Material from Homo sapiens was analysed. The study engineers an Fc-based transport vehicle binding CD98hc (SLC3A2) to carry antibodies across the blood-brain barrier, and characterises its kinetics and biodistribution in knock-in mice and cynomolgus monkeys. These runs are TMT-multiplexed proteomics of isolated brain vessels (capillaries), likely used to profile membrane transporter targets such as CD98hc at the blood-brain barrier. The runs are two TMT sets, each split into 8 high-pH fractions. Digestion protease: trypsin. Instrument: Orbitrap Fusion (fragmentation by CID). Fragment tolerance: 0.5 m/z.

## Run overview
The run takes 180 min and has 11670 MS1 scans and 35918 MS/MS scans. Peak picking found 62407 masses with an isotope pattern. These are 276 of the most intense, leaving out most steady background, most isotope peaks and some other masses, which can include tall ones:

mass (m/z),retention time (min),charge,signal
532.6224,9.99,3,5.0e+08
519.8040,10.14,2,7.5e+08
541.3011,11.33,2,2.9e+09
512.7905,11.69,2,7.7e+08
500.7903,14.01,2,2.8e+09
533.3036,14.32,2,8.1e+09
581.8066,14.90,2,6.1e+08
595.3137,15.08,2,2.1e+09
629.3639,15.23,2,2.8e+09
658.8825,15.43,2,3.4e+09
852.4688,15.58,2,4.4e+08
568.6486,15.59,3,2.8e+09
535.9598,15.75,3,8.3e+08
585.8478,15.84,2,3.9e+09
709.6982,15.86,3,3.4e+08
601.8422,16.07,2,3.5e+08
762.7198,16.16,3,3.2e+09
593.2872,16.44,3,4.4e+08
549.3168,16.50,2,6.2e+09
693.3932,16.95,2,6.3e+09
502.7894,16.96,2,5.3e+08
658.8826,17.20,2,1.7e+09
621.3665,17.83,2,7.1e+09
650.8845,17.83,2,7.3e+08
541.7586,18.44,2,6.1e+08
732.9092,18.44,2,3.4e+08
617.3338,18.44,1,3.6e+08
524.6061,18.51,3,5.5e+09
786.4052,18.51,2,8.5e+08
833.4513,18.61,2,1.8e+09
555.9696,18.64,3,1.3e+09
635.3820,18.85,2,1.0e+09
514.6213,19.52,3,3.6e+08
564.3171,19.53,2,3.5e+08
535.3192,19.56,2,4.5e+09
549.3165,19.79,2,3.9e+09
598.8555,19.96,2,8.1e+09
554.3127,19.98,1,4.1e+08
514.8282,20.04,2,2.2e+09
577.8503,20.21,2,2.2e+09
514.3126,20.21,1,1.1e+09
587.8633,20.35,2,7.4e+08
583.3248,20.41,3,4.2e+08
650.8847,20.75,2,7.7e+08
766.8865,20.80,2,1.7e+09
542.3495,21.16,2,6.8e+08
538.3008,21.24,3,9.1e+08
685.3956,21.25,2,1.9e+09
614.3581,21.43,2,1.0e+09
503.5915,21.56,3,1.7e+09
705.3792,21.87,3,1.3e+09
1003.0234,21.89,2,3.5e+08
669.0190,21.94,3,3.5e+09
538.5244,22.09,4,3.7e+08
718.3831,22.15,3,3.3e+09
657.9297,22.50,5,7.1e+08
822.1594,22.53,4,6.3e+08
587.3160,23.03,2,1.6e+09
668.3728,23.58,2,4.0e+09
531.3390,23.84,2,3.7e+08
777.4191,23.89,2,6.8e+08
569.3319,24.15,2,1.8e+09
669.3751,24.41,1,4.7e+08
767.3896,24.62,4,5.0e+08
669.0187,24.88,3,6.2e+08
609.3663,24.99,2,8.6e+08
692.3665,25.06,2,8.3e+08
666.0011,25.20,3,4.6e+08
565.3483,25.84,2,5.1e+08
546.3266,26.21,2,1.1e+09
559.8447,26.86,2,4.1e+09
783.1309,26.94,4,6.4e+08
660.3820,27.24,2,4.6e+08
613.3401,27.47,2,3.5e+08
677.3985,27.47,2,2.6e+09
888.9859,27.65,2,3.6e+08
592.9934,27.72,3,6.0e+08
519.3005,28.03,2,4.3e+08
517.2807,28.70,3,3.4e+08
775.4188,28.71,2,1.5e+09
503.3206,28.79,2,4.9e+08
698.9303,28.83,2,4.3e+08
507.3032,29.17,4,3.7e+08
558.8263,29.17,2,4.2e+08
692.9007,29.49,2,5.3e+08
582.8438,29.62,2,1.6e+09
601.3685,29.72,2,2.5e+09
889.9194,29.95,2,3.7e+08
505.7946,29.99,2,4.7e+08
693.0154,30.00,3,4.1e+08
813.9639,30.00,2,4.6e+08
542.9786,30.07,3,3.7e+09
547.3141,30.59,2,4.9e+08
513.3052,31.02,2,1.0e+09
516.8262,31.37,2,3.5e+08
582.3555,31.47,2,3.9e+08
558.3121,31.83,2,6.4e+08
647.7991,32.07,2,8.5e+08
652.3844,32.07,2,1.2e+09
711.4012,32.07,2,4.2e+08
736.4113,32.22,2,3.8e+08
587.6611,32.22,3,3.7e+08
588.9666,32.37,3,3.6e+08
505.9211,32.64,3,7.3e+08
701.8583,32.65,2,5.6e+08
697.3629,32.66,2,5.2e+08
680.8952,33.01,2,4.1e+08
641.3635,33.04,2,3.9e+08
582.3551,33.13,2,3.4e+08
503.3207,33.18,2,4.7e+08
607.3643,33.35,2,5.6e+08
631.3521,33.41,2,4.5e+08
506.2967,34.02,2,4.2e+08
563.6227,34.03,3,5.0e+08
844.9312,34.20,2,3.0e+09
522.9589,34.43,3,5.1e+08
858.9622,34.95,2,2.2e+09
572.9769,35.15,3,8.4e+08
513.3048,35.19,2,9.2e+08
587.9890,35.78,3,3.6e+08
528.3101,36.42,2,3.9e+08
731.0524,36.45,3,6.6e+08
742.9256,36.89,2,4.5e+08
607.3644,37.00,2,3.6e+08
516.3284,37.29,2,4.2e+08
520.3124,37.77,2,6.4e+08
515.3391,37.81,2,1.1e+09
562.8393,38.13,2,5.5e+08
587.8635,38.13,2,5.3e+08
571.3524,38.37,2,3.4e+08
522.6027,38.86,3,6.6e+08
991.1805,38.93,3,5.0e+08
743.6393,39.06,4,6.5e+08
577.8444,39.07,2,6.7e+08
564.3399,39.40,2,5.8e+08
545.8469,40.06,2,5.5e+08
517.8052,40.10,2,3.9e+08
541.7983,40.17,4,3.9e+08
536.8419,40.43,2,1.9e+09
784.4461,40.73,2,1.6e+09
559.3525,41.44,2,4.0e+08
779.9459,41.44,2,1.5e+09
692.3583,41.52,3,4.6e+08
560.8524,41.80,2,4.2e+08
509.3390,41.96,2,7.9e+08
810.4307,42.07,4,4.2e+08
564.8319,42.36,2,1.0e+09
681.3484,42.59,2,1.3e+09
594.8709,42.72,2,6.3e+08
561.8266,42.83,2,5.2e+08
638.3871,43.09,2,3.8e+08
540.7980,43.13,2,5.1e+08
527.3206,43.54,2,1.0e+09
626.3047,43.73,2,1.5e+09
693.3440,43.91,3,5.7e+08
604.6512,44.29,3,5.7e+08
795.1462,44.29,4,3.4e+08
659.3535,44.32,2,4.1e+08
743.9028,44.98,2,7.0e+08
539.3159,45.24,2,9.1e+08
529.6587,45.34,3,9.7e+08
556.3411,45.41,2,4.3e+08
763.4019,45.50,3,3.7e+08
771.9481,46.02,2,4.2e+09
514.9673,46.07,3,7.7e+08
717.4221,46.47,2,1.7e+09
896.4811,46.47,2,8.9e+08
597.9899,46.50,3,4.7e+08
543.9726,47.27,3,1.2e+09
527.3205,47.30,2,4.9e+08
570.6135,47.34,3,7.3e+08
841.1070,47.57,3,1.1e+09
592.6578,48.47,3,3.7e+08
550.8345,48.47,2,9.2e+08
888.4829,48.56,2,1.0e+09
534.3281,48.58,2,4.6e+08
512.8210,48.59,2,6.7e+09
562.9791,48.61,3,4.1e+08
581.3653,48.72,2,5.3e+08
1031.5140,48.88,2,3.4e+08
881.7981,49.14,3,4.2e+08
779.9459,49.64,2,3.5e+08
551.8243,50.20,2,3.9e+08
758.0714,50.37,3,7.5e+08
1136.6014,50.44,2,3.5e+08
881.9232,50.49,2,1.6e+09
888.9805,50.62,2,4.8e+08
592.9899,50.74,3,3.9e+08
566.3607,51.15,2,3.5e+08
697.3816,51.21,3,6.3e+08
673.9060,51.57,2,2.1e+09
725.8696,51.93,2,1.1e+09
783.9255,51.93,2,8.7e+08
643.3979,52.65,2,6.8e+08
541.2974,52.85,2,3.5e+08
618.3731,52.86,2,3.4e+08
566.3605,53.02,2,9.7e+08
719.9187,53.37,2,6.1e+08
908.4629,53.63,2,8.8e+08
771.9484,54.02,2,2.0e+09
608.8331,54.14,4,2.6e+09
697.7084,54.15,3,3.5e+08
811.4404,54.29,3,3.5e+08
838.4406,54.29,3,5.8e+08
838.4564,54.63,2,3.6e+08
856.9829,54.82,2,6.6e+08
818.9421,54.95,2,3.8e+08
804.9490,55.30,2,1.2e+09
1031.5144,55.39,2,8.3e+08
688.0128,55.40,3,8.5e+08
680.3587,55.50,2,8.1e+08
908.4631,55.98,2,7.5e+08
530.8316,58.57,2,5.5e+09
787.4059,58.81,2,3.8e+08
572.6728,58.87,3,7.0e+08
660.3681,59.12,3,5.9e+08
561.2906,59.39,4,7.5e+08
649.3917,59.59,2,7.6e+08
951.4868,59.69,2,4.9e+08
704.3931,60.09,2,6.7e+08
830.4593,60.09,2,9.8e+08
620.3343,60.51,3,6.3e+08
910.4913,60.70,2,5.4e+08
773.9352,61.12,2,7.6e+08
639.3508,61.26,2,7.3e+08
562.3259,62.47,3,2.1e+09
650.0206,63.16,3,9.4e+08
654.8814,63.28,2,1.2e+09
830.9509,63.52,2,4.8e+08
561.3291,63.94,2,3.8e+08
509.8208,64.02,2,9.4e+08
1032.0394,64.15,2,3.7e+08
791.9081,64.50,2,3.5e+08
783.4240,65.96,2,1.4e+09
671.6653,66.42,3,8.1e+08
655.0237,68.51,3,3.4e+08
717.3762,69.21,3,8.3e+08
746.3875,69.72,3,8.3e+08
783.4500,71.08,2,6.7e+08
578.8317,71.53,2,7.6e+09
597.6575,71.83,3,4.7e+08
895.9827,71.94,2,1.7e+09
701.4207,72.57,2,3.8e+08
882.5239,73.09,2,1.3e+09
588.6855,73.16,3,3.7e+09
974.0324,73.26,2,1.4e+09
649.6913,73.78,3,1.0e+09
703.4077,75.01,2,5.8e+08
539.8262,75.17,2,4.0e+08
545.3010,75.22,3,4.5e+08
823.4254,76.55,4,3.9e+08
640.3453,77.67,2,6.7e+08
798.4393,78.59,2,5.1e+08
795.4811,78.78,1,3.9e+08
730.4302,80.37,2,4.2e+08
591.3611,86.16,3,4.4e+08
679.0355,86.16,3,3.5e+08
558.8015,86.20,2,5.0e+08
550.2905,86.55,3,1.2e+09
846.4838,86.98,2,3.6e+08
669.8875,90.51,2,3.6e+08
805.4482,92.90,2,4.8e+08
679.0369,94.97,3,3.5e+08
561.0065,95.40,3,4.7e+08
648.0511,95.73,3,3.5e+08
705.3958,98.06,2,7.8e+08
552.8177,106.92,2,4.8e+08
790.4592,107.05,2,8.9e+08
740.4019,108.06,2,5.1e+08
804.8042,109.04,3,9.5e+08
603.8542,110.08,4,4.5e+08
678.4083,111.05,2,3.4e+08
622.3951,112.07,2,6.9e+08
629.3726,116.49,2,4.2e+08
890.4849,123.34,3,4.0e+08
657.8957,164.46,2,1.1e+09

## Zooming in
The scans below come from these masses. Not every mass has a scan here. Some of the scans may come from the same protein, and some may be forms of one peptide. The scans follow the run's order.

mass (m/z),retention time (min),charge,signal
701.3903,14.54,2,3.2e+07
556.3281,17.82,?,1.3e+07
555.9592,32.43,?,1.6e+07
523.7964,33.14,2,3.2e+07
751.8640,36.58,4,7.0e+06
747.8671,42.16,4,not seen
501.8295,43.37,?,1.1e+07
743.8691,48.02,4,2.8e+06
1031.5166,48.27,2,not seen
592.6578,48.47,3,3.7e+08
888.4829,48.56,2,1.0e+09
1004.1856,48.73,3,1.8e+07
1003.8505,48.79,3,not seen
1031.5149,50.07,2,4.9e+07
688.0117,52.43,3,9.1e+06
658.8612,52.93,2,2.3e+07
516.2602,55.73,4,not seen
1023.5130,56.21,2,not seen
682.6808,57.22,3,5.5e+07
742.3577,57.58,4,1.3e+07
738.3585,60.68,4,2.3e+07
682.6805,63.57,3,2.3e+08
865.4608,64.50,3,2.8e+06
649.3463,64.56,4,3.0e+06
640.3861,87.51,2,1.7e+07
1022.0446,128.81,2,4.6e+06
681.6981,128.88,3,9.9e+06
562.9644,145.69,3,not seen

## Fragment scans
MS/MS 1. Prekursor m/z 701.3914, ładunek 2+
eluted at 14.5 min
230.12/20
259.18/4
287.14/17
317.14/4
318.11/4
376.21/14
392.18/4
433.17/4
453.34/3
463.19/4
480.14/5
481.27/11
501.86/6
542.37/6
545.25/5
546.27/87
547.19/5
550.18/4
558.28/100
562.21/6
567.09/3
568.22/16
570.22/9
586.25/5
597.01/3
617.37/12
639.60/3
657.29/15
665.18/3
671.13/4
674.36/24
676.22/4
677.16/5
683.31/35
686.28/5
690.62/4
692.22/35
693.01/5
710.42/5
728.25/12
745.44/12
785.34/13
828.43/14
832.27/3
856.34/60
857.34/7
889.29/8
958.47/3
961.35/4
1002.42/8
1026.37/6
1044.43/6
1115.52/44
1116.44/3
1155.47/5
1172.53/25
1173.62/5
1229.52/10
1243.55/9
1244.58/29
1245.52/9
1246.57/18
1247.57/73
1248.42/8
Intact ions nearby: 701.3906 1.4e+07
Ion assignments:
| m/z | ion |
|---|---|
| 376.21 | y1 |
| 433.17 | y2 |
| 546.27 | y3 |
| 617.37 | y4 |
| 674.36 | y5 |
| 745.44 | y6 |
| 1002.42 | y9 |
| 501.86 | y9++ |
| 1115.52 | y10 |
| 558.28 | y10++ |
| 287.14 | b1 |
| 570.22 | b4 |
| 657.29 | b5 |
| 728.25 | b6 |
| 785.34 | b7 |
| 856.34 | b8 |
| 1026.37 | b10 |
| 710.42 | b6-H2O |
| 259.18 | a1 |
| 542.37 | a4 |
| 828.43 | a8 |
| 692.22 | p-H2O++ |
| 547.19 | y3 13C |
| 857.34 | b8 13C |
| 1116.44 | y10 13C |
Hits:
- [+229.1629]-GP[+15.9949]P[+15.9949]GSAGAP[+15.9949]GK[+229.1629] [leaning, 75%]
- something else [doubtful, 25%]
From: Collagen alpha-1(I) chain (COL1A1, P02452), if the peptide is right

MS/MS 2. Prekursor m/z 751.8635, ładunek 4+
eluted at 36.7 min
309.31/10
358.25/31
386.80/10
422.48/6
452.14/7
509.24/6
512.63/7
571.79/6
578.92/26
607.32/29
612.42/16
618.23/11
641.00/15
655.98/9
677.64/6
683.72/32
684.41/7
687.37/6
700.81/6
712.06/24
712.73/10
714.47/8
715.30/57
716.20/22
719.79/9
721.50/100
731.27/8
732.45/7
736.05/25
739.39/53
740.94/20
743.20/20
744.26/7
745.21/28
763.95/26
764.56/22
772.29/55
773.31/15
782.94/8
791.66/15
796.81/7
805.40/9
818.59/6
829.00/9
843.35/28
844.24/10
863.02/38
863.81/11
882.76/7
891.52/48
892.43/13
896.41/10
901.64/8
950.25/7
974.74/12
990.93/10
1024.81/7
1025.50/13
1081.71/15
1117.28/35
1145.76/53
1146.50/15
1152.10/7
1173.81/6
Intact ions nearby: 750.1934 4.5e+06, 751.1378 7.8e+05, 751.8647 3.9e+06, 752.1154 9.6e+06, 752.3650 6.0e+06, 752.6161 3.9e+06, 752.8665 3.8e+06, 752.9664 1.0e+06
Ion assignments:
| m/z | ion |
|---|---|
| 618.23 | y6 |
| 715.30 | y7 |
| 772.29 | y8 |
| 386.80 | y8++ |
| 843.35 | y9 |
| 612.42 | y13++ |
| 641.00 | y14++ |
| 714.47 | y15++ |
| 791.66 | y17++ |
| 896.41 | y19++ |
| 731.27 | y23+++ |
| 358.25 | b1 |
| 578.92 | b10++ |
| 607.32 | b11++ |
| 655.98 | b12++ |
| 740.94 | b14++ |
| 863.02 | b16++ |
| 891.52 | b17++ |
| 1024.81 | b20++ |
| 1081.71 | b21++ |
| 1117.28 | b22++ |
| 1145.76 | b23++ |
| 716.20 | y7 13C |
| 773.31 | y8 13C |
| 844.24 | y9 13C |
Hits:
- [+229.1629]-QGPSGASGERGPP[+15.9949]GPM[+15.9949]GPP[+15.9949]GLAGPP[+15.9949]GESGR [tentative, 40%]
- [+229.1629]-QGPSGASGERGPP[+15.9949]GP[+15.9949]MGPP[+15.9949]GLAGPP[+15.9949]GESGR [doubtful, 20%]
- something else [tentative, 40%]
From: Collagen alpha-1(I) chain (COL1A1, P02452), if the peptide is right

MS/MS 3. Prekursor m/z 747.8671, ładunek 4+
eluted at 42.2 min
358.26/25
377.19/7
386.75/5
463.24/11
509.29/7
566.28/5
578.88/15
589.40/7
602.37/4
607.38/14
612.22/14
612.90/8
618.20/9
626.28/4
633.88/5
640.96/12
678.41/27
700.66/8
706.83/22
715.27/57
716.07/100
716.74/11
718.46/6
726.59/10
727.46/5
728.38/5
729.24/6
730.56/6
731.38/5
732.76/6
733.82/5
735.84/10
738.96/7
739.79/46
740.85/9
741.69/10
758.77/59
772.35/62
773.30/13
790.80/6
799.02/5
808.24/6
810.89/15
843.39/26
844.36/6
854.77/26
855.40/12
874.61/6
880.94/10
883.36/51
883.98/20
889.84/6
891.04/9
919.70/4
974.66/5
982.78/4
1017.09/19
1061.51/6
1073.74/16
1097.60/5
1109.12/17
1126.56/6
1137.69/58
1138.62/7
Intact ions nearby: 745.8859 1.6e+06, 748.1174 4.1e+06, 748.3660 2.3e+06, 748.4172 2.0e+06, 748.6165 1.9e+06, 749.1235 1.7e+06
Ion assignments:
| m/z | ion |
|---|---|
| 618.20 | y6 |
| 715.27 | y7 |
| 772.35 | y8 |
| 386.75 | y8++ |
| 843.39 | y9 |
| 1126.56 | y12 |
| 612.22 | y13++ |
| 640.96 | y14++ |
| 358.26 | b1 |
| 578.88 | b10++ |
| 607.38 | b11++ |
| 854.77 | b16++ |
| 883.36 | b17++ |
| 1017.09 | b20++ |
| 1073.74 | b21++ |
| 1109.12 | b22++ |
| 1137.69 | b23++ |
| 706.83 | y22+++ or y15++ |
| 773.30 | y8 13C |
| 844.36 | y9 13C |
Hits:
- [+229.1629]-QGPSGASGERGPP[+15.9949]GPMGPP[+15.9949]GLAGPP[+15.9949]GESGR [doubtful, 30%]
- something else [leaning, 70%]
From: Collagen alpha-1(I) chain (COL1A1, P02452), if the peptide is right

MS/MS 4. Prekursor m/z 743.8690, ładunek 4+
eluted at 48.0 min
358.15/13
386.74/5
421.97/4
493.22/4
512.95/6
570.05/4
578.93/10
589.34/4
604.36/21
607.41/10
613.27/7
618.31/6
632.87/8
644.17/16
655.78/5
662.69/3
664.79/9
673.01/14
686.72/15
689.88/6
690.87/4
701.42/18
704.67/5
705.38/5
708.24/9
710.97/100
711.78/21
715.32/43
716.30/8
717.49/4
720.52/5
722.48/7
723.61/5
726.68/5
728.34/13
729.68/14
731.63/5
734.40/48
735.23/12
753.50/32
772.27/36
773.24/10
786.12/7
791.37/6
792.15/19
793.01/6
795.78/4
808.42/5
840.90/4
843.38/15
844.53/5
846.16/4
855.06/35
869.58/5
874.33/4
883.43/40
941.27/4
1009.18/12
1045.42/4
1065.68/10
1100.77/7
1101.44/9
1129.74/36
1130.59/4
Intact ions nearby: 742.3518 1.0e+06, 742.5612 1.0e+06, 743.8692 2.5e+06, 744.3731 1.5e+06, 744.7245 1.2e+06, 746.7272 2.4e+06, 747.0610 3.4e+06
Ion assignments:
| m/z | ion |
|---|---|
| 618.31 | y6 |
| 715.32 | y7 |
| 772.27 | y8 |
| 843.38 | y9 |
| 604.36 | y13++ |
| 632.87 | y14++ |
| 701.42 | y22+++ |
| 792.15 | y26+++ |
| 358.15 | b1 |
| 578.93 | b10++ |
| 607.41 | b11++ |
| 855.06 | b16++ |
| 883.43 | b17++ |
| 1009.18 | b20++ |
| 1065.68 | b21++ |
| 1101.44 | b22++ |
| 1129.74 | b23++ |
| 716.30 | y7 13C |
| 773.24 | y8 13C |
| 844.53 | y9 13C |
Hits:
- [+229.1629]-QGPSGASGERGPP[+15.9949]GPMGPPGLAGPP[+15.9949]GESGR [tentative, 55%]
- [+229.1629]-QGPSGASGERGPPGPM[+15.9949]GPPGLAGPP[+15.9949]GESGR [doubtful, 10%]
- [+229.1629]-QGPSGASGERGPPGP[+15.9949]MGPPGLAGPP[+15.9949]GESGR [doubtful, 5%]
- something else [doubtful, 30%]
From: Collagen alpha-1(I) chain (COL1A1, P02452), if the peptide is right

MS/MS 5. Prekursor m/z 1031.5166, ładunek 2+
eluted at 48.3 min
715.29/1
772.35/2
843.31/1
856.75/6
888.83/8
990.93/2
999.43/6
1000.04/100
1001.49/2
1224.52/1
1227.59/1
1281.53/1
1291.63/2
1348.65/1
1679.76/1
Ion assignments: none made
Hits: unidentified

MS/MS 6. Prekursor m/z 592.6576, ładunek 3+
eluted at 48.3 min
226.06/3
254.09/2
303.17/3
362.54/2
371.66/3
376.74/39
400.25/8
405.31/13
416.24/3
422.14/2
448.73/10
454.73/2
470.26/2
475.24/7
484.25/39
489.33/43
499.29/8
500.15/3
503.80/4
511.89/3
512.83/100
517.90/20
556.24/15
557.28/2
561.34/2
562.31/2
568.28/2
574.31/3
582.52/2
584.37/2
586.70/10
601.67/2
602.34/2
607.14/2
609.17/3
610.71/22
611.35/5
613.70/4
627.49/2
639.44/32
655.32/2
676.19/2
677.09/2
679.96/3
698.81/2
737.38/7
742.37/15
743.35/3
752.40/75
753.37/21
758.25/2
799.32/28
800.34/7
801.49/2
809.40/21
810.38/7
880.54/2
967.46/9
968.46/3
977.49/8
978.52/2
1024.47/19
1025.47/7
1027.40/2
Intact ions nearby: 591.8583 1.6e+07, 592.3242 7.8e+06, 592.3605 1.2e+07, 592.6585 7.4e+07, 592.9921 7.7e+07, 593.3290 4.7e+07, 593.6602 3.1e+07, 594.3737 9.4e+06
Ion assignments:
| m/z | ion |
|---|---|
| 303.17 | y3 |
| 499.29 | y5 |
| 556.24 | y6 |
| 655.32 | y7 |
| 752.40 | y8 |
| 376.74 | y8++ |
| 809.40 | y9 |
| 405.31 | y9++ |
| 977.49 | y11 |
| 517.90 | y12++ |
| 416.24 | b2 |
| 574.31 | b4 |
| 742.37 | b6 |
| 799.32 | b7 |
| 400.25 | b7++ |
| 448.73 | b8++ |
| 967.46 | b9 |
| 484.25 | b9++ |
| 1024.47 | b10 |
| 512.83 | b10++ |
| 610.71 | b12++ |
| 639.44 | b13++ |
| 737.38 | b15++ |
| 475.24 | b9-H2O++ |
| 503.80 | b10-H2O++ |
| 489.33 | y11++ or a3 |
| 586.70 | p-H2O+++ |
| 500.15 | y5 13C |
| 557.28 | y6 13C |
| 743.35 | b6 13C |
| 753.37 | y8 13C |
| 800.34 | b7 13C |
| 810.38 | y9 13C |
| 968.46 | b9 13C |
| 978.52 | y11 13C |
| 1025.47 | b10 13C |
Hits:
- [+229.1629]-GETGPAGPAGPVGPVGAR [confident, 99%]
From: Collagen alpha-1(I) chain (COL1A1, P02452)

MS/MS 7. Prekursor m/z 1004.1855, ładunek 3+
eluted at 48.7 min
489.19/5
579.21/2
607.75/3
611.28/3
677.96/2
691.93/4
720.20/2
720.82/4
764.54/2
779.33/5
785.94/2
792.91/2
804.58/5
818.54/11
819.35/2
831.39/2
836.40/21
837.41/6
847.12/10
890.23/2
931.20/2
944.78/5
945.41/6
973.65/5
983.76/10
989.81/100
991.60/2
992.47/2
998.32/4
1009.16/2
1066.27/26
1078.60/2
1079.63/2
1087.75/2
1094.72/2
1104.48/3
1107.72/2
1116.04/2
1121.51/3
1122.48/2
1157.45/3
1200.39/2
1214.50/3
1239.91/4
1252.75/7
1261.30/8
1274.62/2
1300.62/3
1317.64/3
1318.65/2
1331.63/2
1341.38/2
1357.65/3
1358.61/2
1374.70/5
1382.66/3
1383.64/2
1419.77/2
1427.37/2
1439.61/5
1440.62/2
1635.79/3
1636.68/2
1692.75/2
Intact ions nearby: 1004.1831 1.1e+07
Ion assignments:
| m/z | ion |
|---|---|
| 1121.51 | y12 |
| 1317.64 | y14 |
| 1374.70 | y15 |
| 785.94 | y17++ |
| 1261.30 | y28++ |
| 489.19 | b3 |
| 831.39 | b6 |
| 1157.45 | b10 |
| 1214.50 | b11 |
| 607.75 | b11++ |
| 1382.66 | b13 |
| 691.93 | b13++ |
| 1439.61 | b14 |
| 1635.79 | b16 |
| 818.54 | b16++ |
| 1692.75 | b17 |
| 847.12 | b17++ |
| 973.65 | b20++ |
| 1341.38 | b28++ |
| 1104.48 | y12-NH3 |
| 1300.62 | y14-NH3 |
| 1357.65 | y15-NH3 |
| 1122.48 | y12 13C |
| 1358.61 | y15-NH3 13C |
| 1383.64 | b13 13C |
| 1440.62 | b14 13C |
| 1636.68 | b16 13C |
Hits:
- [+229.1629]-SGDRGETGPAGPAGPVGPVGARGPAGPQ[+0.9840]GPR with an M+1 precursor [fairly confident, 90%]
From: Collagen alpha-1(I) chain (COL1A1, P02452)

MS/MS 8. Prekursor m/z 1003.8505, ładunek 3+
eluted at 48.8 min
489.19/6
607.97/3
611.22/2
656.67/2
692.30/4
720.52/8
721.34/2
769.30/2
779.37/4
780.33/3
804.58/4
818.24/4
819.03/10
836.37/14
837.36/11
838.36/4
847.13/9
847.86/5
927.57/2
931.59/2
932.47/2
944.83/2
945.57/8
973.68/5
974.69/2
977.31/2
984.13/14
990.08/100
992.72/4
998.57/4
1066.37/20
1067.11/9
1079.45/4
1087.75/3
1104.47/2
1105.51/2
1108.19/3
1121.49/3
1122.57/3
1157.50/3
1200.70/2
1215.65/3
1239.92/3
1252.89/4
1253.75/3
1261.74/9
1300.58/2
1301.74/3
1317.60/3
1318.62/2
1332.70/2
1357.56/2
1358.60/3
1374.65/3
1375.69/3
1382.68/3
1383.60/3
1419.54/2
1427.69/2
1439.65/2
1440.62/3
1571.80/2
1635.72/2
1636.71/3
Ion assignments:
| m/z | ion |
|---|---|
| 611.22 | y6 |
| 779.37 | y8 |
| 836.37 | y9 |
| 1121.49 | y12 |
| 1317.60 | y14 |
| 1374.65 | y15 |
| 489.19 | b3 |
| 1157.50 | b10 |
| 1382.68 | b13 |
| 1439.65 | b14 |
| 720.52 | b14++ |
| 1635.72 | b16 |
| 847.13 | b17++ |
| 973.68 | b20++ |
| 1087.75 | b22++ |
| 1104.47 | y12-NH3 |
| 1300.58 | y14-NH3 |
| 1105.51 | y12-NH3 13C |
| 1122.57 | y12 13C |
| 1375.69 | y15 13C |
| 1383.60 | b13 13C |
Hits:
- [+229.1629]-SGDRGETGPAGPAGPVGPVGAR[+0.9840]GPAGPQGPR [leaning, 80%]
- [+229.1629]-SGDRGETGPAGPAGPVGPVGARGPAGPQ[+0.9840]GPR [doubtful, 5%]
- something else [doubtful, 15%]
From: Collagen alpha-1(I) chain (COL1A1, P02452)

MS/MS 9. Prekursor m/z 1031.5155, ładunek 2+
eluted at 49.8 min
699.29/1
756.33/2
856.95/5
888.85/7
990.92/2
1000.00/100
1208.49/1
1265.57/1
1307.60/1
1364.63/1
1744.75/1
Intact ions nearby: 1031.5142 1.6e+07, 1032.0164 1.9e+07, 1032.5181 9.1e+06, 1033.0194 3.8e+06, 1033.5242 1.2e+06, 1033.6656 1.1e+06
Ion assignments: none made
Hits: unassigned

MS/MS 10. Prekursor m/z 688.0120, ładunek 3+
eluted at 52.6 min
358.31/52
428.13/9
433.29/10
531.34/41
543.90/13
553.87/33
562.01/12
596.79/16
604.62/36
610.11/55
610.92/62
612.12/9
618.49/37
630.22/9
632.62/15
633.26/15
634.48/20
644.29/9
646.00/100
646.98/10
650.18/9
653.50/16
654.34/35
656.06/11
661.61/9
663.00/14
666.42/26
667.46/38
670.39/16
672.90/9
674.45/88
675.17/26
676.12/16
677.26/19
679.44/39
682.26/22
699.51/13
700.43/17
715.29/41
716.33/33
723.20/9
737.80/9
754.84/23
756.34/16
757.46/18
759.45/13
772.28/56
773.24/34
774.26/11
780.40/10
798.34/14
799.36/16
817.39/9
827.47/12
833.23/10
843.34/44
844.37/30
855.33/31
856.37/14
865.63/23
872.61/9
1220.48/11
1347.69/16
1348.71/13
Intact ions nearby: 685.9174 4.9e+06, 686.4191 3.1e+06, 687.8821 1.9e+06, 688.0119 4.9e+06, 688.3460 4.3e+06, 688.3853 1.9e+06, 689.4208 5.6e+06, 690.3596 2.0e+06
Ion assignments:
| m/z | ion |
|---|---|
| 715.29 | y7 |
| 358.31 | y7++ |
| 772.28 | y8 |
| 843.34 | y9 |
| 604.62 | y13++ |
| 633.26 | y14++ |
| 667.46 | b5 |
| 798.34 | b6 |
| 855.33 | b7 |
| 553.87 | b10++ |
| 610.11 | b11++ |
| 646.00 | b12++ |
| 1347.69 | b13 |
| 674.45 | b13++ |
| 872.61 | b17++ |
| 780.40 | b6-H2O |
| 682.26 | p-H2O+++ |
| 773.24 | y8 13C |
| 844.37 | y9 13C |
| 856.37 | b7 13C |
| 1348.71 | b13 13C |
Hits:
- [+229.1629]-GP[+15.9949]P[+15.9949]GPMGPPGLAGPP[+15.9949]GESGR [doubtful, 15%]
- [+229.1629]-GPP[+15.9949]GP[+15.9949]MGPPGLAGPP[+15.9949]GESGR [doubtful, 15%]
- [+229.1629]-GPP[+15.9949]GPM[+15.9949]GPPGLAGPP[+15.9949]GESGR [doubtful, 5%]
- something else [leaning, 65%]
From: Collagen alpha-1(I) chain (COL1A1, P02452), if the peptide is right

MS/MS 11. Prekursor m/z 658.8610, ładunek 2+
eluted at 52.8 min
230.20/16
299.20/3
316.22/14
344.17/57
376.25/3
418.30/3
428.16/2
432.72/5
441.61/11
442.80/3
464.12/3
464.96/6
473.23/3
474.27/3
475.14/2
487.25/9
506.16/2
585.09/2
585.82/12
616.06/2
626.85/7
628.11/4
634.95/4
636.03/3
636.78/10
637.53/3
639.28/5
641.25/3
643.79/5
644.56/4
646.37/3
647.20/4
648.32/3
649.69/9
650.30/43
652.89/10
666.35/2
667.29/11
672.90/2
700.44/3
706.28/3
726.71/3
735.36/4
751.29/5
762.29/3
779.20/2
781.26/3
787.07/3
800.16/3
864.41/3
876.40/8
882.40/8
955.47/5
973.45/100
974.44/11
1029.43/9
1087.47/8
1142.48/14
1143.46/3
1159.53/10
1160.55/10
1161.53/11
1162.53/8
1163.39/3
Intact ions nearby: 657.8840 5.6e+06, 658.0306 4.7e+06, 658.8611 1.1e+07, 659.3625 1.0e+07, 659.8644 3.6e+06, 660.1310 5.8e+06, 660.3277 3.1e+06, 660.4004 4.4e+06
Ion assignments:
| m/z | ion |
|---|---|
| 650.30 | y5 |
| 876.40 | y7 |
| 973.45 | y8 |
| 487.25 | y8++ |
| 344.17 | b1 |
| 667.29 | b4 |
| 781.26 | b5 |
| 882.40 | b6 |
| 1029.43 | b7 |
| 1142.48 | b8 |
| 762.29 | y6-NH3 |
| 955.47 | y8-H2O |
| 864.41 | b6-H2O |
| 316.22 | a1 |
| 639.28 | a4 |
| 649.69 | p-H2O++ |
| 974.44 | y8 13C |
| 1143.46 | b8 13C |
Hits:
- [+229.1629]-NPPENTFLR [confident, 99%]
From: Protein 4.2 (EPB42, P16452)

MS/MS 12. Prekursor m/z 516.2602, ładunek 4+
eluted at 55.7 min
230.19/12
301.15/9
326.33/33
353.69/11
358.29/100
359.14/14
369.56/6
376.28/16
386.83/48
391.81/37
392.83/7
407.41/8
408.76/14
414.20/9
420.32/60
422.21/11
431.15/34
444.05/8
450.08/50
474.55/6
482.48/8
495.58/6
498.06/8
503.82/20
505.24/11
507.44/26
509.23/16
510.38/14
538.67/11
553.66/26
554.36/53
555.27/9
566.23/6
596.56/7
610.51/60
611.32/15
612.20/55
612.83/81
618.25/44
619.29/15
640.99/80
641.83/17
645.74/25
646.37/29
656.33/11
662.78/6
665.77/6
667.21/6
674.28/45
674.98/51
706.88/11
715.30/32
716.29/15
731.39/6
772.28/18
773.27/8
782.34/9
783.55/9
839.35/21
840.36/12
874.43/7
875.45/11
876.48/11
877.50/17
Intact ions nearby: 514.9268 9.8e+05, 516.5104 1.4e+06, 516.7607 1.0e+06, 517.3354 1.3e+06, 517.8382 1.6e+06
Ion assignments:
| m/z | ion |
|---|---|
| 505.24 | y5 |
| 618.25 | y6 |
| 715.30 | y7 |
| 358.29 | y7++ |
| 772.28 | y8 |
| 386.83 | y8++ |
| 422.21 | y9++ |
| 507.44 | y11++ |
| 612.20 | y13++ |
| 640.99 | y14++ |
| 783.55 | y17++ |
| 782.34 | b6 |
| 839.35 | b7 |
| 553.66 | b10++ |
| 610.51 | b11++ |
| 645.74 | b12++ |
| 674.28 | b13++ |
| 301.15 | y3-H2O |
| 619.29 | y6 13C |
| 716.29 | y7 13C |
| 773.27 | y8 13C |
| 840.36 | b7 13C |
Hits:
- [+229.1629]-GPP[+15.9949]GPMGPP[+15.9949]GLAGPP[+15.9949]GESGR [leaning, 65%]
- something else [doubtful, 35%]
From: Collagen alpha-1(I) chain (COL1A1, P02452), if the peptide is right

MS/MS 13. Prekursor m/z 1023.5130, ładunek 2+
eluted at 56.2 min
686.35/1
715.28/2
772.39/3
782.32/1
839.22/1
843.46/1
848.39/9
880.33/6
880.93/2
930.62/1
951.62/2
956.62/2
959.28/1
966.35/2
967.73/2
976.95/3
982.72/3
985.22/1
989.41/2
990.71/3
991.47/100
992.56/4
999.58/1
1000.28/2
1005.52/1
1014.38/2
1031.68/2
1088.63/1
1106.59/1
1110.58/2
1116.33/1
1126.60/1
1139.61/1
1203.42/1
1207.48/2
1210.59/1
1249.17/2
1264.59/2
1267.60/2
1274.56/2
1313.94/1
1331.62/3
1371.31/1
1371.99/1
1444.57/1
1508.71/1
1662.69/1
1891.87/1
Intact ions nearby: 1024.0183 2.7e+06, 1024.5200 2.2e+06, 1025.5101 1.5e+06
Ion assignments:
| m/z | ion |
|---|---|
| 715.28 | y7 |
| 772.39 | y8 |
| 1207.48 | y13 |
| 1264.59 | y14 |
| 880.33 | y19++ |
| 1331.62 | b13 |
Hits:
- [+229.1629]-GPPGPM[+15.9949]GPPGLAGPP[+15.9949]GESGR [doubtful, 15%]
- [+229.1629]-GPP[+15.9949]GPMGPPGLAGPP[+15.9949]GESGR [doubtful, 10%]
- [+229.1629]-GPPGP[+15.9949]MGPPGLAGPP[+15.9949]GESGR [doubtful, 5%]
- something else [leaning, 70%]
From: Collagen alpha-1(I) chain (COL1A1, P02452), if the peptide is right

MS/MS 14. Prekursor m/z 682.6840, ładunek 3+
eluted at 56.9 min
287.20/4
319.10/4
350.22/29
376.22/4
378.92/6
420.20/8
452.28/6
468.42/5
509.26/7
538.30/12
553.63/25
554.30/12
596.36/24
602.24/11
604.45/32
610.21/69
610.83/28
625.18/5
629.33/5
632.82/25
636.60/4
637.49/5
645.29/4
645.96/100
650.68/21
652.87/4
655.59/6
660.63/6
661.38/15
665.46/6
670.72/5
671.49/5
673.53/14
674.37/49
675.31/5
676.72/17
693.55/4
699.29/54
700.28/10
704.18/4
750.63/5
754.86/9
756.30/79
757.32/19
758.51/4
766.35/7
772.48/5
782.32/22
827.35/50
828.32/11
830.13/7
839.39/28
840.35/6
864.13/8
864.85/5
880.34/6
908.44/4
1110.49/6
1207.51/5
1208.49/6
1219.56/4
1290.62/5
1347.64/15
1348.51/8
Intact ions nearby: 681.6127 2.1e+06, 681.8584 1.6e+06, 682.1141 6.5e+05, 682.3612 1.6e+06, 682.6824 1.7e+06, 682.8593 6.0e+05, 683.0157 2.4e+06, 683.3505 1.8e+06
Ion assignments:
| m/z | ion |
|---|---|
| 319.10 | y3 |
| 602.24 | y6 |
| 699.29 | y7 |
| 350.22 | y7++ |
| 756.30 | y8 |
| 827.35 | y9 |
| 1110.49 | y12 |
| 1207.51 | y13 |
| 604.45 | y13++ |
| 632.82 | y14++ |
| 880.34 | y19++ |
| 287.20 | b1 |
| 554.30 | b4 |
| 782.32 | b6 |
| 839.39 | b7 |
| 553.63 | b10++ |
| 1219.56 | b11 |
| 610.21 | b11++ |
| 1290.62 | b12 |
| 645.96 | b12++ |
| 1347.64 | b13 |
| 674.37 | b13++ |
| 766.35 | y17-H2O++ |
| 665.46 | b13-H2O++ |
| 676.72 | p-H2O+++ |
| 700.28 | y7 13C |
| 757.32 | y8 13C |
| 828.32 | y9 13C |
| 840.35 | b7 13C |
| 1348.51 | b13 13C |
Hits:
- [+229.1629]-GPP[+15.9949]GPMGPP[+15.9949]GLAGPPGESGR [tentative, 50%]
- [+229.1629]-GPPGPM[+15.9949]GPP[+15.9949]GLAGPPGESGR [doubtful, 10%]
- [+229.1629]-GPPGP[+15.9949]MGPP[+15.9949]GLAGPPGESGR [doubtful, 10%]
- something else [doubtful, 30%]
From: Collagen alpha-1(I) chain (COL1A1, P02452), if the peptide is right

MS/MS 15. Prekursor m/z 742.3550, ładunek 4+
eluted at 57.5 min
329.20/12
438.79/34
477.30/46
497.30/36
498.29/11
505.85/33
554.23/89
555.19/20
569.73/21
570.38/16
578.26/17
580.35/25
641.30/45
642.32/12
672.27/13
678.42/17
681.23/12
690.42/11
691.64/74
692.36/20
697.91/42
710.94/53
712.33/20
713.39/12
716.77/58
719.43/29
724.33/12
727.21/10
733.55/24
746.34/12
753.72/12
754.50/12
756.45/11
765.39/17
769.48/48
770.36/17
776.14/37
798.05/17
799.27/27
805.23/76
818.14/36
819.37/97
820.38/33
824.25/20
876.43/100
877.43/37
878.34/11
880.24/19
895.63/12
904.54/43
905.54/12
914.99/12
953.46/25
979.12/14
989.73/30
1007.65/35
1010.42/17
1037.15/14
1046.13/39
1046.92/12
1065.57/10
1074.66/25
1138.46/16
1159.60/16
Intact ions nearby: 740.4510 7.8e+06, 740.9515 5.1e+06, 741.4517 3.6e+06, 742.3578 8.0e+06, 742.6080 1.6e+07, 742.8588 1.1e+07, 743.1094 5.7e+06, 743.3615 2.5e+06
Ion assignments:
| m/z | ion |
|---|---|
| 329.20 | y3 |
| 497.30 | y5 |
| 554.23 | y6 |
| 641.30 | y7 |
| 712.33 | y8 |
| 769.48 | y9 |
| 953.46 | y11 |
| 477.30 | y11++ |
| 1010.42 | y12 |
| 505.85 | y12++ |
| 569.73 | y13++ |
| 719.43 | y16++ |
| 904.54 | y20++ |
| 989.73 | y22++ |
| 1046.13 | y23++ |
| 1074.66 | y24++ |
| 578.26 | b4 |
| 819.37 | b6 |
| 876.43 | b7 |
| 1159.60 | b10 |
| 914.99 | b17++ |
| 979.12 | b18++ |
| 1007.65 | b19++ |
| 1138.46 | y13 or y25++ |
| 498.29 | y5 13C |
| 555.19 | y6 13C |
| 642.32 | y7 13C |
| 713.39 | y8 13C |
| 770.36 | y9 13C |
| 820.38 | b6 13C |
| 877.43 | b7 13C |
Hits:
- [+229.1629]-GFSGLQGP[+15.9949]P[+15.9949]GP[+15.9949]P[+15.9949]GSP[+15.9949]GEQGPSGASGPAGPR [leaning, 75%]
- something else [doubtful, 25%]
From: Collagen alpha-1(I) chain (COL1A1, P02452), if the peptide is right

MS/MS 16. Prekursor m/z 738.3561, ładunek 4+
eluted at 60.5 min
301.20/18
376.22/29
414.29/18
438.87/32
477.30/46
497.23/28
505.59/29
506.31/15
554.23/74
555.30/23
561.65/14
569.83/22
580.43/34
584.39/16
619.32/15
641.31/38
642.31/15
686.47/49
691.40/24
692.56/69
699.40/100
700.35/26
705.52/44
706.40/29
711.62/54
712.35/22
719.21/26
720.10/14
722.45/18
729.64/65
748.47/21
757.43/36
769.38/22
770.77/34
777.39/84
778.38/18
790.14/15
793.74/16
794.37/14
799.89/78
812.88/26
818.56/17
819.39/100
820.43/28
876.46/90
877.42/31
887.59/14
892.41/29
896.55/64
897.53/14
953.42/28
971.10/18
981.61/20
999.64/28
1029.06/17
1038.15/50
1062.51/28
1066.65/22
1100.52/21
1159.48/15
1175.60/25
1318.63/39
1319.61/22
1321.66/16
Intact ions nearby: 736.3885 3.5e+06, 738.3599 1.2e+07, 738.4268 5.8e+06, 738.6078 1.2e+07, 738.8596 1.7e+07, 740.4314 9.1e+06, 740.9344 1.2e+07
Ion assignments:
| m/z | ion |
|---|---|
| 497.23 | y5 |
| 554.23 | y6 |
| 641.31 | y7 |
| 712.35 | y8 |
| 769.38 | y9 |
| 953.42 | y11 |
| 477.30 | y11++ |
| 569.83 | y13++ |
| 719.21 | y16++ |
| 896.55 | y20++ |
| 981.61 | y22++ |
| 1038.15 | y23++ |
| 1066.65 | y24++ |
| 691.40 | b5 |
| 819.39 | b6 |
| 876.46 | b7 |
| 1159.48 | b10 |
| 971.10 | b18++ |
| 999.64 | b19++ |
| 1029.06 | y23-H2O++ |
| 555.30 | y6 13C |
| 642.31 | y7 13C |
| 820.43 | b6 13C |
| 877.42 | b7 13C |
Hits:
- [+229.1629]-GFSGLQGP[+15.9949]P[+15.9949]GPP[+15.9949]GSP[+15.9949]GEQGPSGASGPAGPR [doubtful, 35%]
- something else [leaning, 65%]
From: Collagen alpha-1(I) chain (COL1A1, P02452), if the peptide is right

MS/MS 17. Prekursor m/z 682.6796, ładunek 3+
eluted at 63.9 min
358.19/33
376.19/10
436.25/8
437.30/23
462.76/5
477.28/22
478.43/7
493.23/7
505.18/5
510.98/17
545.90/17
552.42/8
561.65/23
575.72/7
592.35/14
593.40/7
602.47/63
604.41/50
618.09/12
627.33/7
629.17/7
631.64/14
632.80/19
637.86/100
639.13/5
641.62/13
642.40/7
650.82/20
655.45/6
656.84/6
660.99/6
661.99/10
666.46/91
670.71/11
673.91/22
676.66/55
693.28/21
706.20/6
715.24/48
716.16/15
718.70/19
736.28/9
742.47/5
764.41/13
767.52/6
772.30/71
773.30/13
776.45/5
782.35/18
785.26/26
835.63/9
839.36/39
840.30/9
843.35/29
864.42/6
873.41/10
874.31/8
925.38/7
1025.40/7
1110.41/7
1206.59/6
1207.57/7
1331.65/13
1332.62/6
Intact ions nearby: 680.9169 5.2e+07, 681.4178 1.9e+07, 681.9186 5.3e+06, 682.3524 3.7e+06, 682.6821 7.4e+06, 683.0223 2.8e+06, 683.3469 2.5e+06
Ion assignments:
| m/z | ion |
|---|---|
| 505.18 | y5 |
| 618.09 | y6 |
| 715.24 | y7 |
| 358.19 | y7++ |
| 772.30 | y8 |
| 843.35 | y9 |
| 1110.41 | y12 |
| 1207.57 | y13 |
| 604.41 | y13++ |
| 632.80 | y14++ |
| 782.35 | b6 |
| 839.36 | b7 |
| 545.90 | b10++ |
| 602.47 | b11++ |
| 637.86 | b12++ |
| 1331.65 | b13 |
| 666.46 | b13++ |
| 864.42 | b17++ |
| 764.41 | b6-H2O |
| 676.66 | p-H2O+++ |
| 716.16 | y7 13C |
| 773.30 | y8 13C |
| 840.30 | b7 13C |
| 1332.62 | b13 13C |
Hits:
- [+229.1629]-GPP[+15.9949]GPMGPPGLAGPP[+15.9949]GESGR [tentative, 55%]
- [+229.1629]-GPPGPM[+15.9949]GPPGLAGPP[+15.9949]GESGR [doubtful, 5%]
- something else [tentative, 40%]
From: Collagen alpha-1(I) chain (COL1A1, P02452), if the peptide is right

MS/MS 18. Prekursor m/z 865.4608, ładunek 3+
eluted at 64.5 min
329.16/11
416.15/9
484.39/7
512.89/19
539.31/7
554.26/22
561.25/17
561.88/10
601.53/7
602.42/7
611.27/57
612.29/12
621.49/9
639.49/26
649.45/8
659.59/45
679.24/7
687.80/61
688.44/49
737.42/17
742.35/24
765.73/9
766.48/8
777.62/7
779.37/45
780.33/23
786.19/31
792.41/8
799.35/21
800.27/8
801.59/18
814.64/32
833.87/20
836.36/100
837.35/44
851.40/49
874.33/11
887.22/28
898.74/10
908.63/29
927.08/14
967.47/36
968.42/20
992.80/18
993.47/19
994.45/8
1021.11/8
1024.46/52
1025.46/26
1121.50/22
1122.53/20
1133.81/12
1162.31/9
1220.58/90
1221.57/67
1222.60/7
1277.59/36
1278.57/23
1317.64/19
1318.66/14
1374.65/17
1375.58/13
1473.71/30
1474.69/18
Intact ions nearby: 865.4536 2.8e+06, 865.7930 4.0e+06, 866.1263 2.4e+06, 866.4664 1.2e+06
Relative to scan 6, the neutral mass is about 818.41 Da heavier. The peaks in common include scan 6's b2, b6, b7, b9, b9++, b10, b10++ and b13++. Moved by the same mass, divided by the ion's charge: scan 6's y5 to 1317.64 (y14 here), y8++ to 786.19 (y17++ here), y9++ to 814.64 (y18++ here), y12++ to 927.08 (y21++ here).
Ion assignments:
| m/z | ion |
|---|---|
| 329.16 | y3 |
| 554.26 | y5 |
| 611.27 | y6 |
| 779.37 | y8 |
| 836.36 | y9 |
| 993.47 | y10 |
| 1317.64 | y14 |
| 659.59 | y14++ |
| 786.19 | y17++ |
| 814.64 | y18++ |
| 898.74 | y20++ |
| 927.08 | y21++ |
| 416.15 | b2 |
| 742.35 | b6 |
| 799.35 | b7 |
| 967.47 | b9 |
| 484.39 | b9++ |
| 1024.46 | b10 |
| 512.89 | b10++ |
| 1277.59 | b13 |
| 639.49 | b13++ |
| 765.73 | b16++ |
| 801.59 | b17++ |
| 908.63 | b19++ |
| 992.80 | b21++ |
| 1021.11 | b22++ |
| 1133.81 | b24++ |
| 1162.31 | b25++ |
| 792.41 | b17-H2O++ |
| 561.25 | y12++ or b11++ |
| 687.80 | y15++ or b14++ |
| 737.42 | y16++ or b15++ |
| 1121.50 | y12 or b11 |
| 1220.58 | y13 or b12 |
| 1374.65 | y15 or b14 |
| 1473.71 | y16 or b15 |
| 612.29 | y6 13C |
| 780.33 | y8 13C |
| 800.27 | b7 13C |
| 837.35 | y9 13C |
| 968.42 | b9 13C |
| 994.45 | y10 13C |
| 1025.46 | b10 13C |
| 1278.57 | b13 13C |
| 1318.66 | y14 13C |
Hits:
- [+229.1629]-GETGPAGPAGPVGPVGAR[+0.9840]GPAGPQGPR [fairly confident, 90%]
From: Collagen alpha-1(I) chain (COL1A1, P02452)

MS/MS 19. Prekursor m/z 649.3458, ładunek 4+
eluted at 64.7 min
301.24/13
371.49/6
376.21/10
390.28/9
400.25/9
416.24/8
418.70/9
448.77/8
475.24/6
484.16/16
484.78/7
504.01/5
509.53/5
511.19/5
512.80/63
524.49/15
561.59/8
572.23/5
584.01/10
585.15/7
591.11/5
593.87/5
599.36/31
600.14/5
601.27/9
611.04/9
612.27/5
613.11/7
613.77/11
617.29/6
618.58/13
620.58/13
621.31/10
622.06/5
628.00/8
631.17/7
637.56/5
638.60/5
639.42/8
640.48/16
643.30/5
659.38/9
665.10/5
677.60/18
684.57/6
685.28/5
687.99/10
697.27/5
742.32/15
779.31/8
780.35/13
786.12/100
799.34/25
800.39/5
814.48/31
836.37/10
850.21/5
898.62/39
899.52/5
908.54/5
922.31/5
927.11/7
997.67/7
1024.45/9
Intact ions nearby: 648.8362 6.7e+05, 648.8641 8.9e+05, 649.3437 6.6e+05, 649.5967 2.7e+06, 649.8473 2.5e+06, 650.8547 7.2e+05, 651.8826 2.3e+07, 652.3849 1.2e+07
Ion assignments:
| m/z | ion |
|---|---|
| 780.35 | y8 |
| 659.38 | y14++ |
| 786.12 | y17++ |
| 524.49 | y17+++ |
| 814.48 | y18++ |
| 898.62 | y20++ |
| 599.36 | y20+++ |
| 927.11 | y21++ |
| 618.58 | y21+++ |
| 416.24 | b2 |
| 742.32 | b6 |
| 799.34 | b7 |
| 1024.45 | b10 |
| 512.80 | b10++ |
| 639.42 | b13++ |
| 611.04 | y13++ or b12++ |
| 687.99 | y15++ or b14++ |
| 800.39 | b7 13C |
Hits:
- [+229.1629]-GETGPAGPAGPVGPVGARGPAGPQ[+0.9840]GPR [doubtful, 30%]
- something else [leaning, 70%]
From: Collagen alpha-1(I) chain (COL1A1, P02452), if the peptide is right

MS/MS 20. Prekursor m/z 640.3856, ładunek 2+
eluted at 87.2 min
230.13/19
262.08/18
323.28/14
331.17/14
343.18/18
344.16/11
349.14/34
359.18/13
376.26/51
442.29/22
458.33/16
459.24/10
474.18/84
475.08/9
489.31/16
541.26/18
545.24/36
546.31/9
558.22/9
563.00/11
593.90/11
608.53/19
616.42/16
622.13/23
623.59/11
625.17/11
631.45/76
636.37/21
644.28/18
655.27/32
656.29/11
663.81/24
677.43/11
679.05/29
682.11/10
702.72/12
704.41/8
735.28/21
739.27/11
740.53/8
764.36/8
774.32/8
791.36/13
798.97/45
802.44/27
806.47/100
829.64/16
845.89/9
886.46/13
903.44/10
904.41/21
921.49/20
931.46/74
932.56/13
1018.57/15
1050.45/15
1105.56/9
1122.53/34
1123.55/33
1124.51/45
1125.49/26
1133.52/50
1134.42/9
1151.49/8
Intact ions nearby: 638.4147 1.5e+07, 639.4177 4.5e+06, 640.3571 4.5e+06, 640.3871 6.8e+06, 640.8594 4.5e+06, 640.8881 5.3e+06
Ion assignments:
| m/z | ion |
|---|---|
| 376.26 | y1 |
| 489.31 | y2 |
| 636.37 | y3 |
| 806.47 | y5 |
| 921.49 | y6 |
| 359.18 | b1 |
| 474.18 | b2 |
| 545.24 | b3 |
| 644.28 | b4 |
| 791.36 | b5 |
| 904.41 | b6 |
| 774.32 | b5-NH3 |
| 886.46 | b6-H2O |
| 331.17 | a1 |
| 631.45 | p-H2O++ |
| 475.08 | b2 13C |
| 546.31 | b3 13C |
Hits:
- [+229.1629]-EDAVFLK[+229.1629] [confident, 99%]
From: Protein 4.2 (EPB42, P16452)

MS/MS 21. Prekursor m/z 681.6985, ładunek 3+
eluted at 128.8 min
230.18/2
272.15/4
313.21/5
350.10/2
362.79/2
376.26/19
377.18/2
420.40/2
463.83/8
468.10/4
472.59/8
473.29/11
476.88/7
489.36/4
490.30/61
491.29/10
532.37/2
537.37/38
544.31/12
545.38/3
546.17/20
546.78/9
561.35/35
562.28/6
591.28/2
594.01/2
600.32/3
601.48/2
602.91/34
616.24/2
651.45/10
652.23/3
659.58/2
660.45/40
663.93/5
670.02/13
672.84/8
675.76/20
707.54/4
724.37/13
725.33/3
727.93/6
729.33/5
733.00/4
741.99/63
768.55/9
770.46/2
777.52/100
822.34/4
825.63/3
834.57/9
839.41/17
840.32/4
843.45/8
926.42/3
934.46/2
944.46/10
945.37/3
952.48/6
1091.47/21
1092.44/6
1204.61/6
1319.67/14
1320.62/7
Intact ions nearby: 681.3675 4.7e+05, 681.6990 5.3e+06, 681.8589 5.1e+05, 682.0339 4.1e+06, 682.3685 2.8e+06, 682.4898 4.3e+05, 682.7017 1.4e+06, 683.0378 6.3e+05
Ion assignments:
| m/z | ion |
|---|---|
| 376.26 | y1 |
| 490.30 | y2 |
| 561.35 | y3 |
| 724.37 | y4 |
| 362.79 | y4++ |
| 839.41 | y5 |
| 420.40 | y5++ |
| 952.48 | y6 |
| 476.88 | y6++ |
| 600.32 | b3 |
| 729.33 | b4 |
| 843.45 | b5 |
| 944.46 | b6 |
| 1091.47 | b7 |
| 546.17 | b7++ |
| 1204.61 | b8 |
| 602.91 | b8++ |
| 1319.67 | b9 |
| 660.45 | b9++ |
| 741.99 | b10++ |
| 777.52 | b11++ |
| 834.57 | b12++ |
| 544.31 | y3-NH3 |
| 822.34 | y5-NH3 |
| 934.46 | y6-H2O |
| 926.42 | b6-H2O |
| 463.83 | b6-H2O++ |
| 537.37 | b7-H2O++ |
| 651.45 | b9-H2O++ |
| 733.00 | b10-H2O++ |
| 768.55 | b11-H2O++ |
| 675.76 | p-H2O+++ |
| 377.18 | y1 13C |
| 491.29 | y2 13C |
| 545.38 | y3-NH3 13C |
| 562.28 | y3 13C |
| 725.33 | y4 13C |
| 840.32 | y5 13C |
| 945.37 | b6 13C |
| 1092.44 | b7 13C |
| 1320.62 | b9 13C |
Hits:
- [+229.1629]-EQLENTFLDYANK[+229.1629] [confident, 99%]
From: Calcium homeostasis modulator protein 5 (CALHM5, Q8N5C1)

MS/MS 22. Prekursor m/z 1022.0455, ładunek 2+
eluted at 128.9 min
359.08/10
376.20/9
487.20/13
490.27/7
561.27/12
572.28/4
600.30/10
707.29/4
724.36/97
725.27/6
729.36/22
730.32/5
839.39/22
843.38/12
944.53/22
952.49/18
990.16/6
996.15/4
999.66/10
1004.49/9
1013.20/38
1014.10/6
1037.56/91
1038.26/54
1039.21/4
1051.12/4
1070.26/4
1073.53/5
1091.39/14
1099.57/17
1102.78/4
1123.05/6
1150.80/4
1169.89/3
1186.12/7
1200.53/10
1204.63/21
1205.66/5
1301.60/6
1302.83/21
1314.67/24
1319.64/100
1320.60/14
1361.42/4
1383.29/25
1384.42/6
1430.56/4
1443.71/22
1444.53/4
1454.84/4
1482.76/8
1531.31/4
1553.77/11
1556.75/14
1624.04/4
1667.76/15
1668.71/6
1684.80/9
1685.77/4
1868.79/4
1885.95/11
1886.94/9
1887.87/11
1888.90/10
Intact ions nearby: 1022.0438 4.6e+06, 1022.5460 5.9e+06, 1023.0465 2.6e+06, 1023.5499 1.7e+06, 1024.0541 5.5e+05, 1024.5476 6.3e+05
Same neutral mass as scan 21, in a different charge state and at about the same time. Recurring here: that scan's b8, b9, y1, y2, y3, y4, y5 and y6.
Ion assignments:
| m/z | ion |
|---|---|
| 376.20 | y1 |
| 490.27 | y2 |
| 561.27 | y3 |
| 724.36 | y4 |
| 839.39 | y5 |
| 952.49 | y6 |
| 1099.57 | y7 |
| 1200.53 | y8 |
| 1314.67 | y9 |
| 1443.71 | y10 |
| 1556.75 | y11 |
| 1684.80 | y12 |
| 359.08 | b1 |
| 487.20 | b2 |
| 600.30 | b3 |
| 729.36 | b4 |
| 843.38 | b5 |
| 944.53 | b6 |
| 1091.39 | b7 |
| 1204.63 | b8 |
| 1319.64 | b9 |
| 1482.76 | b10 |
| 1553.77 | b11 |
| 1667.76 | b12 |
| 707.29 | y4-NH3 |
| 1073.53 | b7-H2O |
| 1301.60 | b9-H2O |
| 572.28 | a3 |
| 1013.20 | p-H2O++ |
| 725.27 | y4 13C |
| 730.32 | b4 13C |
| 1205.66 | b8 13C |
| 1320.60 | b9 13C |
| 1444.53 | y10 13C |
| 1668.71 | b12 13C |
| 1685.77 | y12 13C |
Hits:
- [+229.1629]-EQLENTFLDYANK[+229.1629] [confident, 99%]
From: Calcium homeostasis modulator protein 5 (CALHM5, Q8N5C1)

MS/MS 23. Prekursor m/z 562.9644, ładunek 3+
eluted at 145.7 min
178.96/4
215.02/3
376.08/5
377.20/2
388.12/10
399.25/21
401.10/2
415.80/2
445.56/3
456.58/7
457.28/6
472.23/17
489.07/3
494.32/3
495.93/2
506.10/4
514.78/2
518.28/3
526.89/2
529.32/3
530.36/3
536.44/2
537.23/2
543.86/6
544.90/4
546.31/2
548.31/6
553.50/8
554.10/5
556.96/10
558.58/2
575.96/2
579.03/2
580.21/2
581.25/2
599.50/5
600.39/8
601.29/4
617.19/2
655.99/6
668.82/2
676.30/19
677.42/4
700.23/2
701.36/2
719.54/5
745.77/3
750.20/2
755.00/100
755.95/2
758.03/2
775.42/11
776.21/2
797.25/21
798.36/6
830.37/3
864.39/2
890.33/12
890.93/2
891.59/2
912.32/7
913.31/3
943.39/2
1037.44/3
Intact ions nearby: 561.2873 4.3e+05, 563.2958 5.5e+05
Ion assignments:
| m/z | ion |
|---|---|
| 178.96 | y1 |
| 700.23 | y6 |
| 797.25 | y7 |
| 399.25 | y7++ |
| 912.32 | y8 |
| 456.58 | y8++ |
| 506.10 | y9++ |
| 529.32 | b3 |
| 676.30 | b4 |
| 775.42 | b5 |
| 890.33 | b6 |
| 494.32 | b7++ |
| 543.86 | b8++ |
| 600.39 | b9++ |
| 668.82 | b10++ |
| 719.54 | b11++ |
| 755.00 | b12++ |
| 388.12 | a2 |
| 556.96 | p-H2O+++ |
| 677.42 | b4 13C |
| 798.36 | y7 13C |
| 913.31 | y8 13C |
Hits:
- [+229.1629]-ADIFVDPVLHTAC[+57.0215] [confident, 99%]
From: Golgi apparatus protein 1 (GLG1, Q92896)

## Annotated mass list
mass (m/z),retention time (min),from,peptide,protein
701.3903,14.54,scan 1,[+229.1629]-GP[+15.9949]P[+15.9949]GSAGAP[+15.9949]GK[+229.1629] (uncertain),"COL1A1, if the peptide is right"
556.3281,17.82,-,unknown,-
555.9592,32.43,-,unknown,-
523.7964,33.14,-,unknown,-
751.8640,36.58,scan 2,[+229.1629]-QGPSGASGERGPP[+15.9949]GPM[+15.9949]GPP[+15.9949]GLAGPP[+15.9949]GESGR (only a guess),"COL1A1, if the peptide is right"
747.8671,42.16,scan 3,[+229.1629]-QGPSGASGERGPP[+15.9949]GPMGPP[+15.9949]GLAGPP[+15.9949]GESGR (only a guess),"COL1A1, if the peptide is right"
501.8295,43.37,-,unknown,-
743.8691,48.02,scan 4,[+229.1629]-QGPSGASGERGPP[+15.9949]GPMGPPGLAGPP[+15.9949]GESGR (uncertain),"COL1A1, if the peptide is right"
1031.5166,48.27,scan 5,unknown,-
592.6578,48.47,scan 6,[+229.1629]-GETGPAGPAGPVGPVGAR,COL1A1
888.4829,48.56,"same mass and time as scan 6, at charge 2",[+229.1629]-GETGPAGPAGPVGPVGAR,COL1A1
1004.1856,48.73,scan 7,[+229.1629]-SGDRGETGPAGPAGPVGPVGARGPAGPQ[+0.9840]GPR with an M+1 precursor,COL1A1
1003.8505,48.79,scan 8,[+229.1629]-SGDRGETGPAGPAGPVGPVGAR[+0.9840]GPAGPQGPR (site uncertain),COL1A1
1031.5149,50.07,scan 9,unknown,-
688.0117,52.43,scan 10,[+229.1629]-GP[+15.9949]P[+15.9949]GPMGPPGLAGPP[+15.9949]GESGR (only a guess),"COL1A1, if the peptide is right"
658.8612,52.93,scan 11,[+229.1629]-NPPENTFLR,EPB42
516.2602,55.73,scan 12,[+229.1629]-GPP[+15.9949]GPMGPP[+15.9949]GLAGPP[+15.9949]GESGR (uncertain),"COL1A1, if the peptide is right"
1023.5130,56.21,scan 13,[+229.1629]-GPPGPM[+15.9949]GPPGLAGPP[+15.9949]GESGR (only a guess),"COL1A1, if the peptide is right"
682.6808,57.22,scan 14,[+229.1629]-GPP[+15.9949]GPMGPP[+15.9949]GLAGPPGESGR (uncertain),"COL1A1, if the peptide is right"
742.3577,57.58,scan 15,[+229.1629]-GFSGLQGP[+15.9949]P[+15.9949]GP[+15.9949]P[+15.9949]GSP[+15.9949]GEQGPSGASGPAGPR (uncertain),"COL1A1, if the peptide is right"
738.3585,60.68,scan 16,[+229.1629]-GFSGLQGP[+15.9949]P[+15.9949]GPP[+15.9949]GSP[+15.9949]GEQGPSGASGPAGPR (only a guess),"COL1A1, if the peptide is right"
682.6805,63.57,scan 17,[+229.1629]-GPP[+15.9949]GPMGPPGLAGPP[+15.9949]GESGR (uncertain),"COL1A1, if the peptide is right"
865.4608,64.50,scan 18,[+229.1629]-GETGPAGPAGPVGPVGAR[+0.9840]GPAGPQGPR,COL1A1
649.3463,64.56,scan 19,[+229.1629]-GETGPAGPAGPVGPVGARGPAGPQ[+0.9840]GPR (only a guess),"COL1A1, if the peptide is right"
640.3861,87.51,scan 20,[+229.1629]-EDAVFLK[+229.1629],EPB42
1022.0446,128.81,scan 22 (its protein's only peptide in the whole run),[+229.1629]-EQLENTFLDYANK[+229.1629],CALHM5 (rests on one peptide)
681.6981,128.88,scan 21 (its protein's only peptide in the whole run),[+229.1629]-EQLENTFLDYANK[+229.1629],CALHM5 (rests on one peptide)
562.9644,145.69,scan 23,[+229.1629]-ADIFVDPVLHTAC[+57.0215],GLG1

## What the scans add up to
- Scans 6, 7, 8 and 18: 3 peptides of Collagen alpha-1(I) chain (COL1A1, P02452). These scans cover residues 1063-1093 of its 1464 residues. Scans 1, 2, 3, 4, 10, 12, 13, 14, 15, 16, 17 and 19 may belong here too.
- Scans 11 and 20: 2 peptides of Protein 4.2 (EPB42, P16452). These scans cover residues 144-150 and 555-563 of its 691 residues.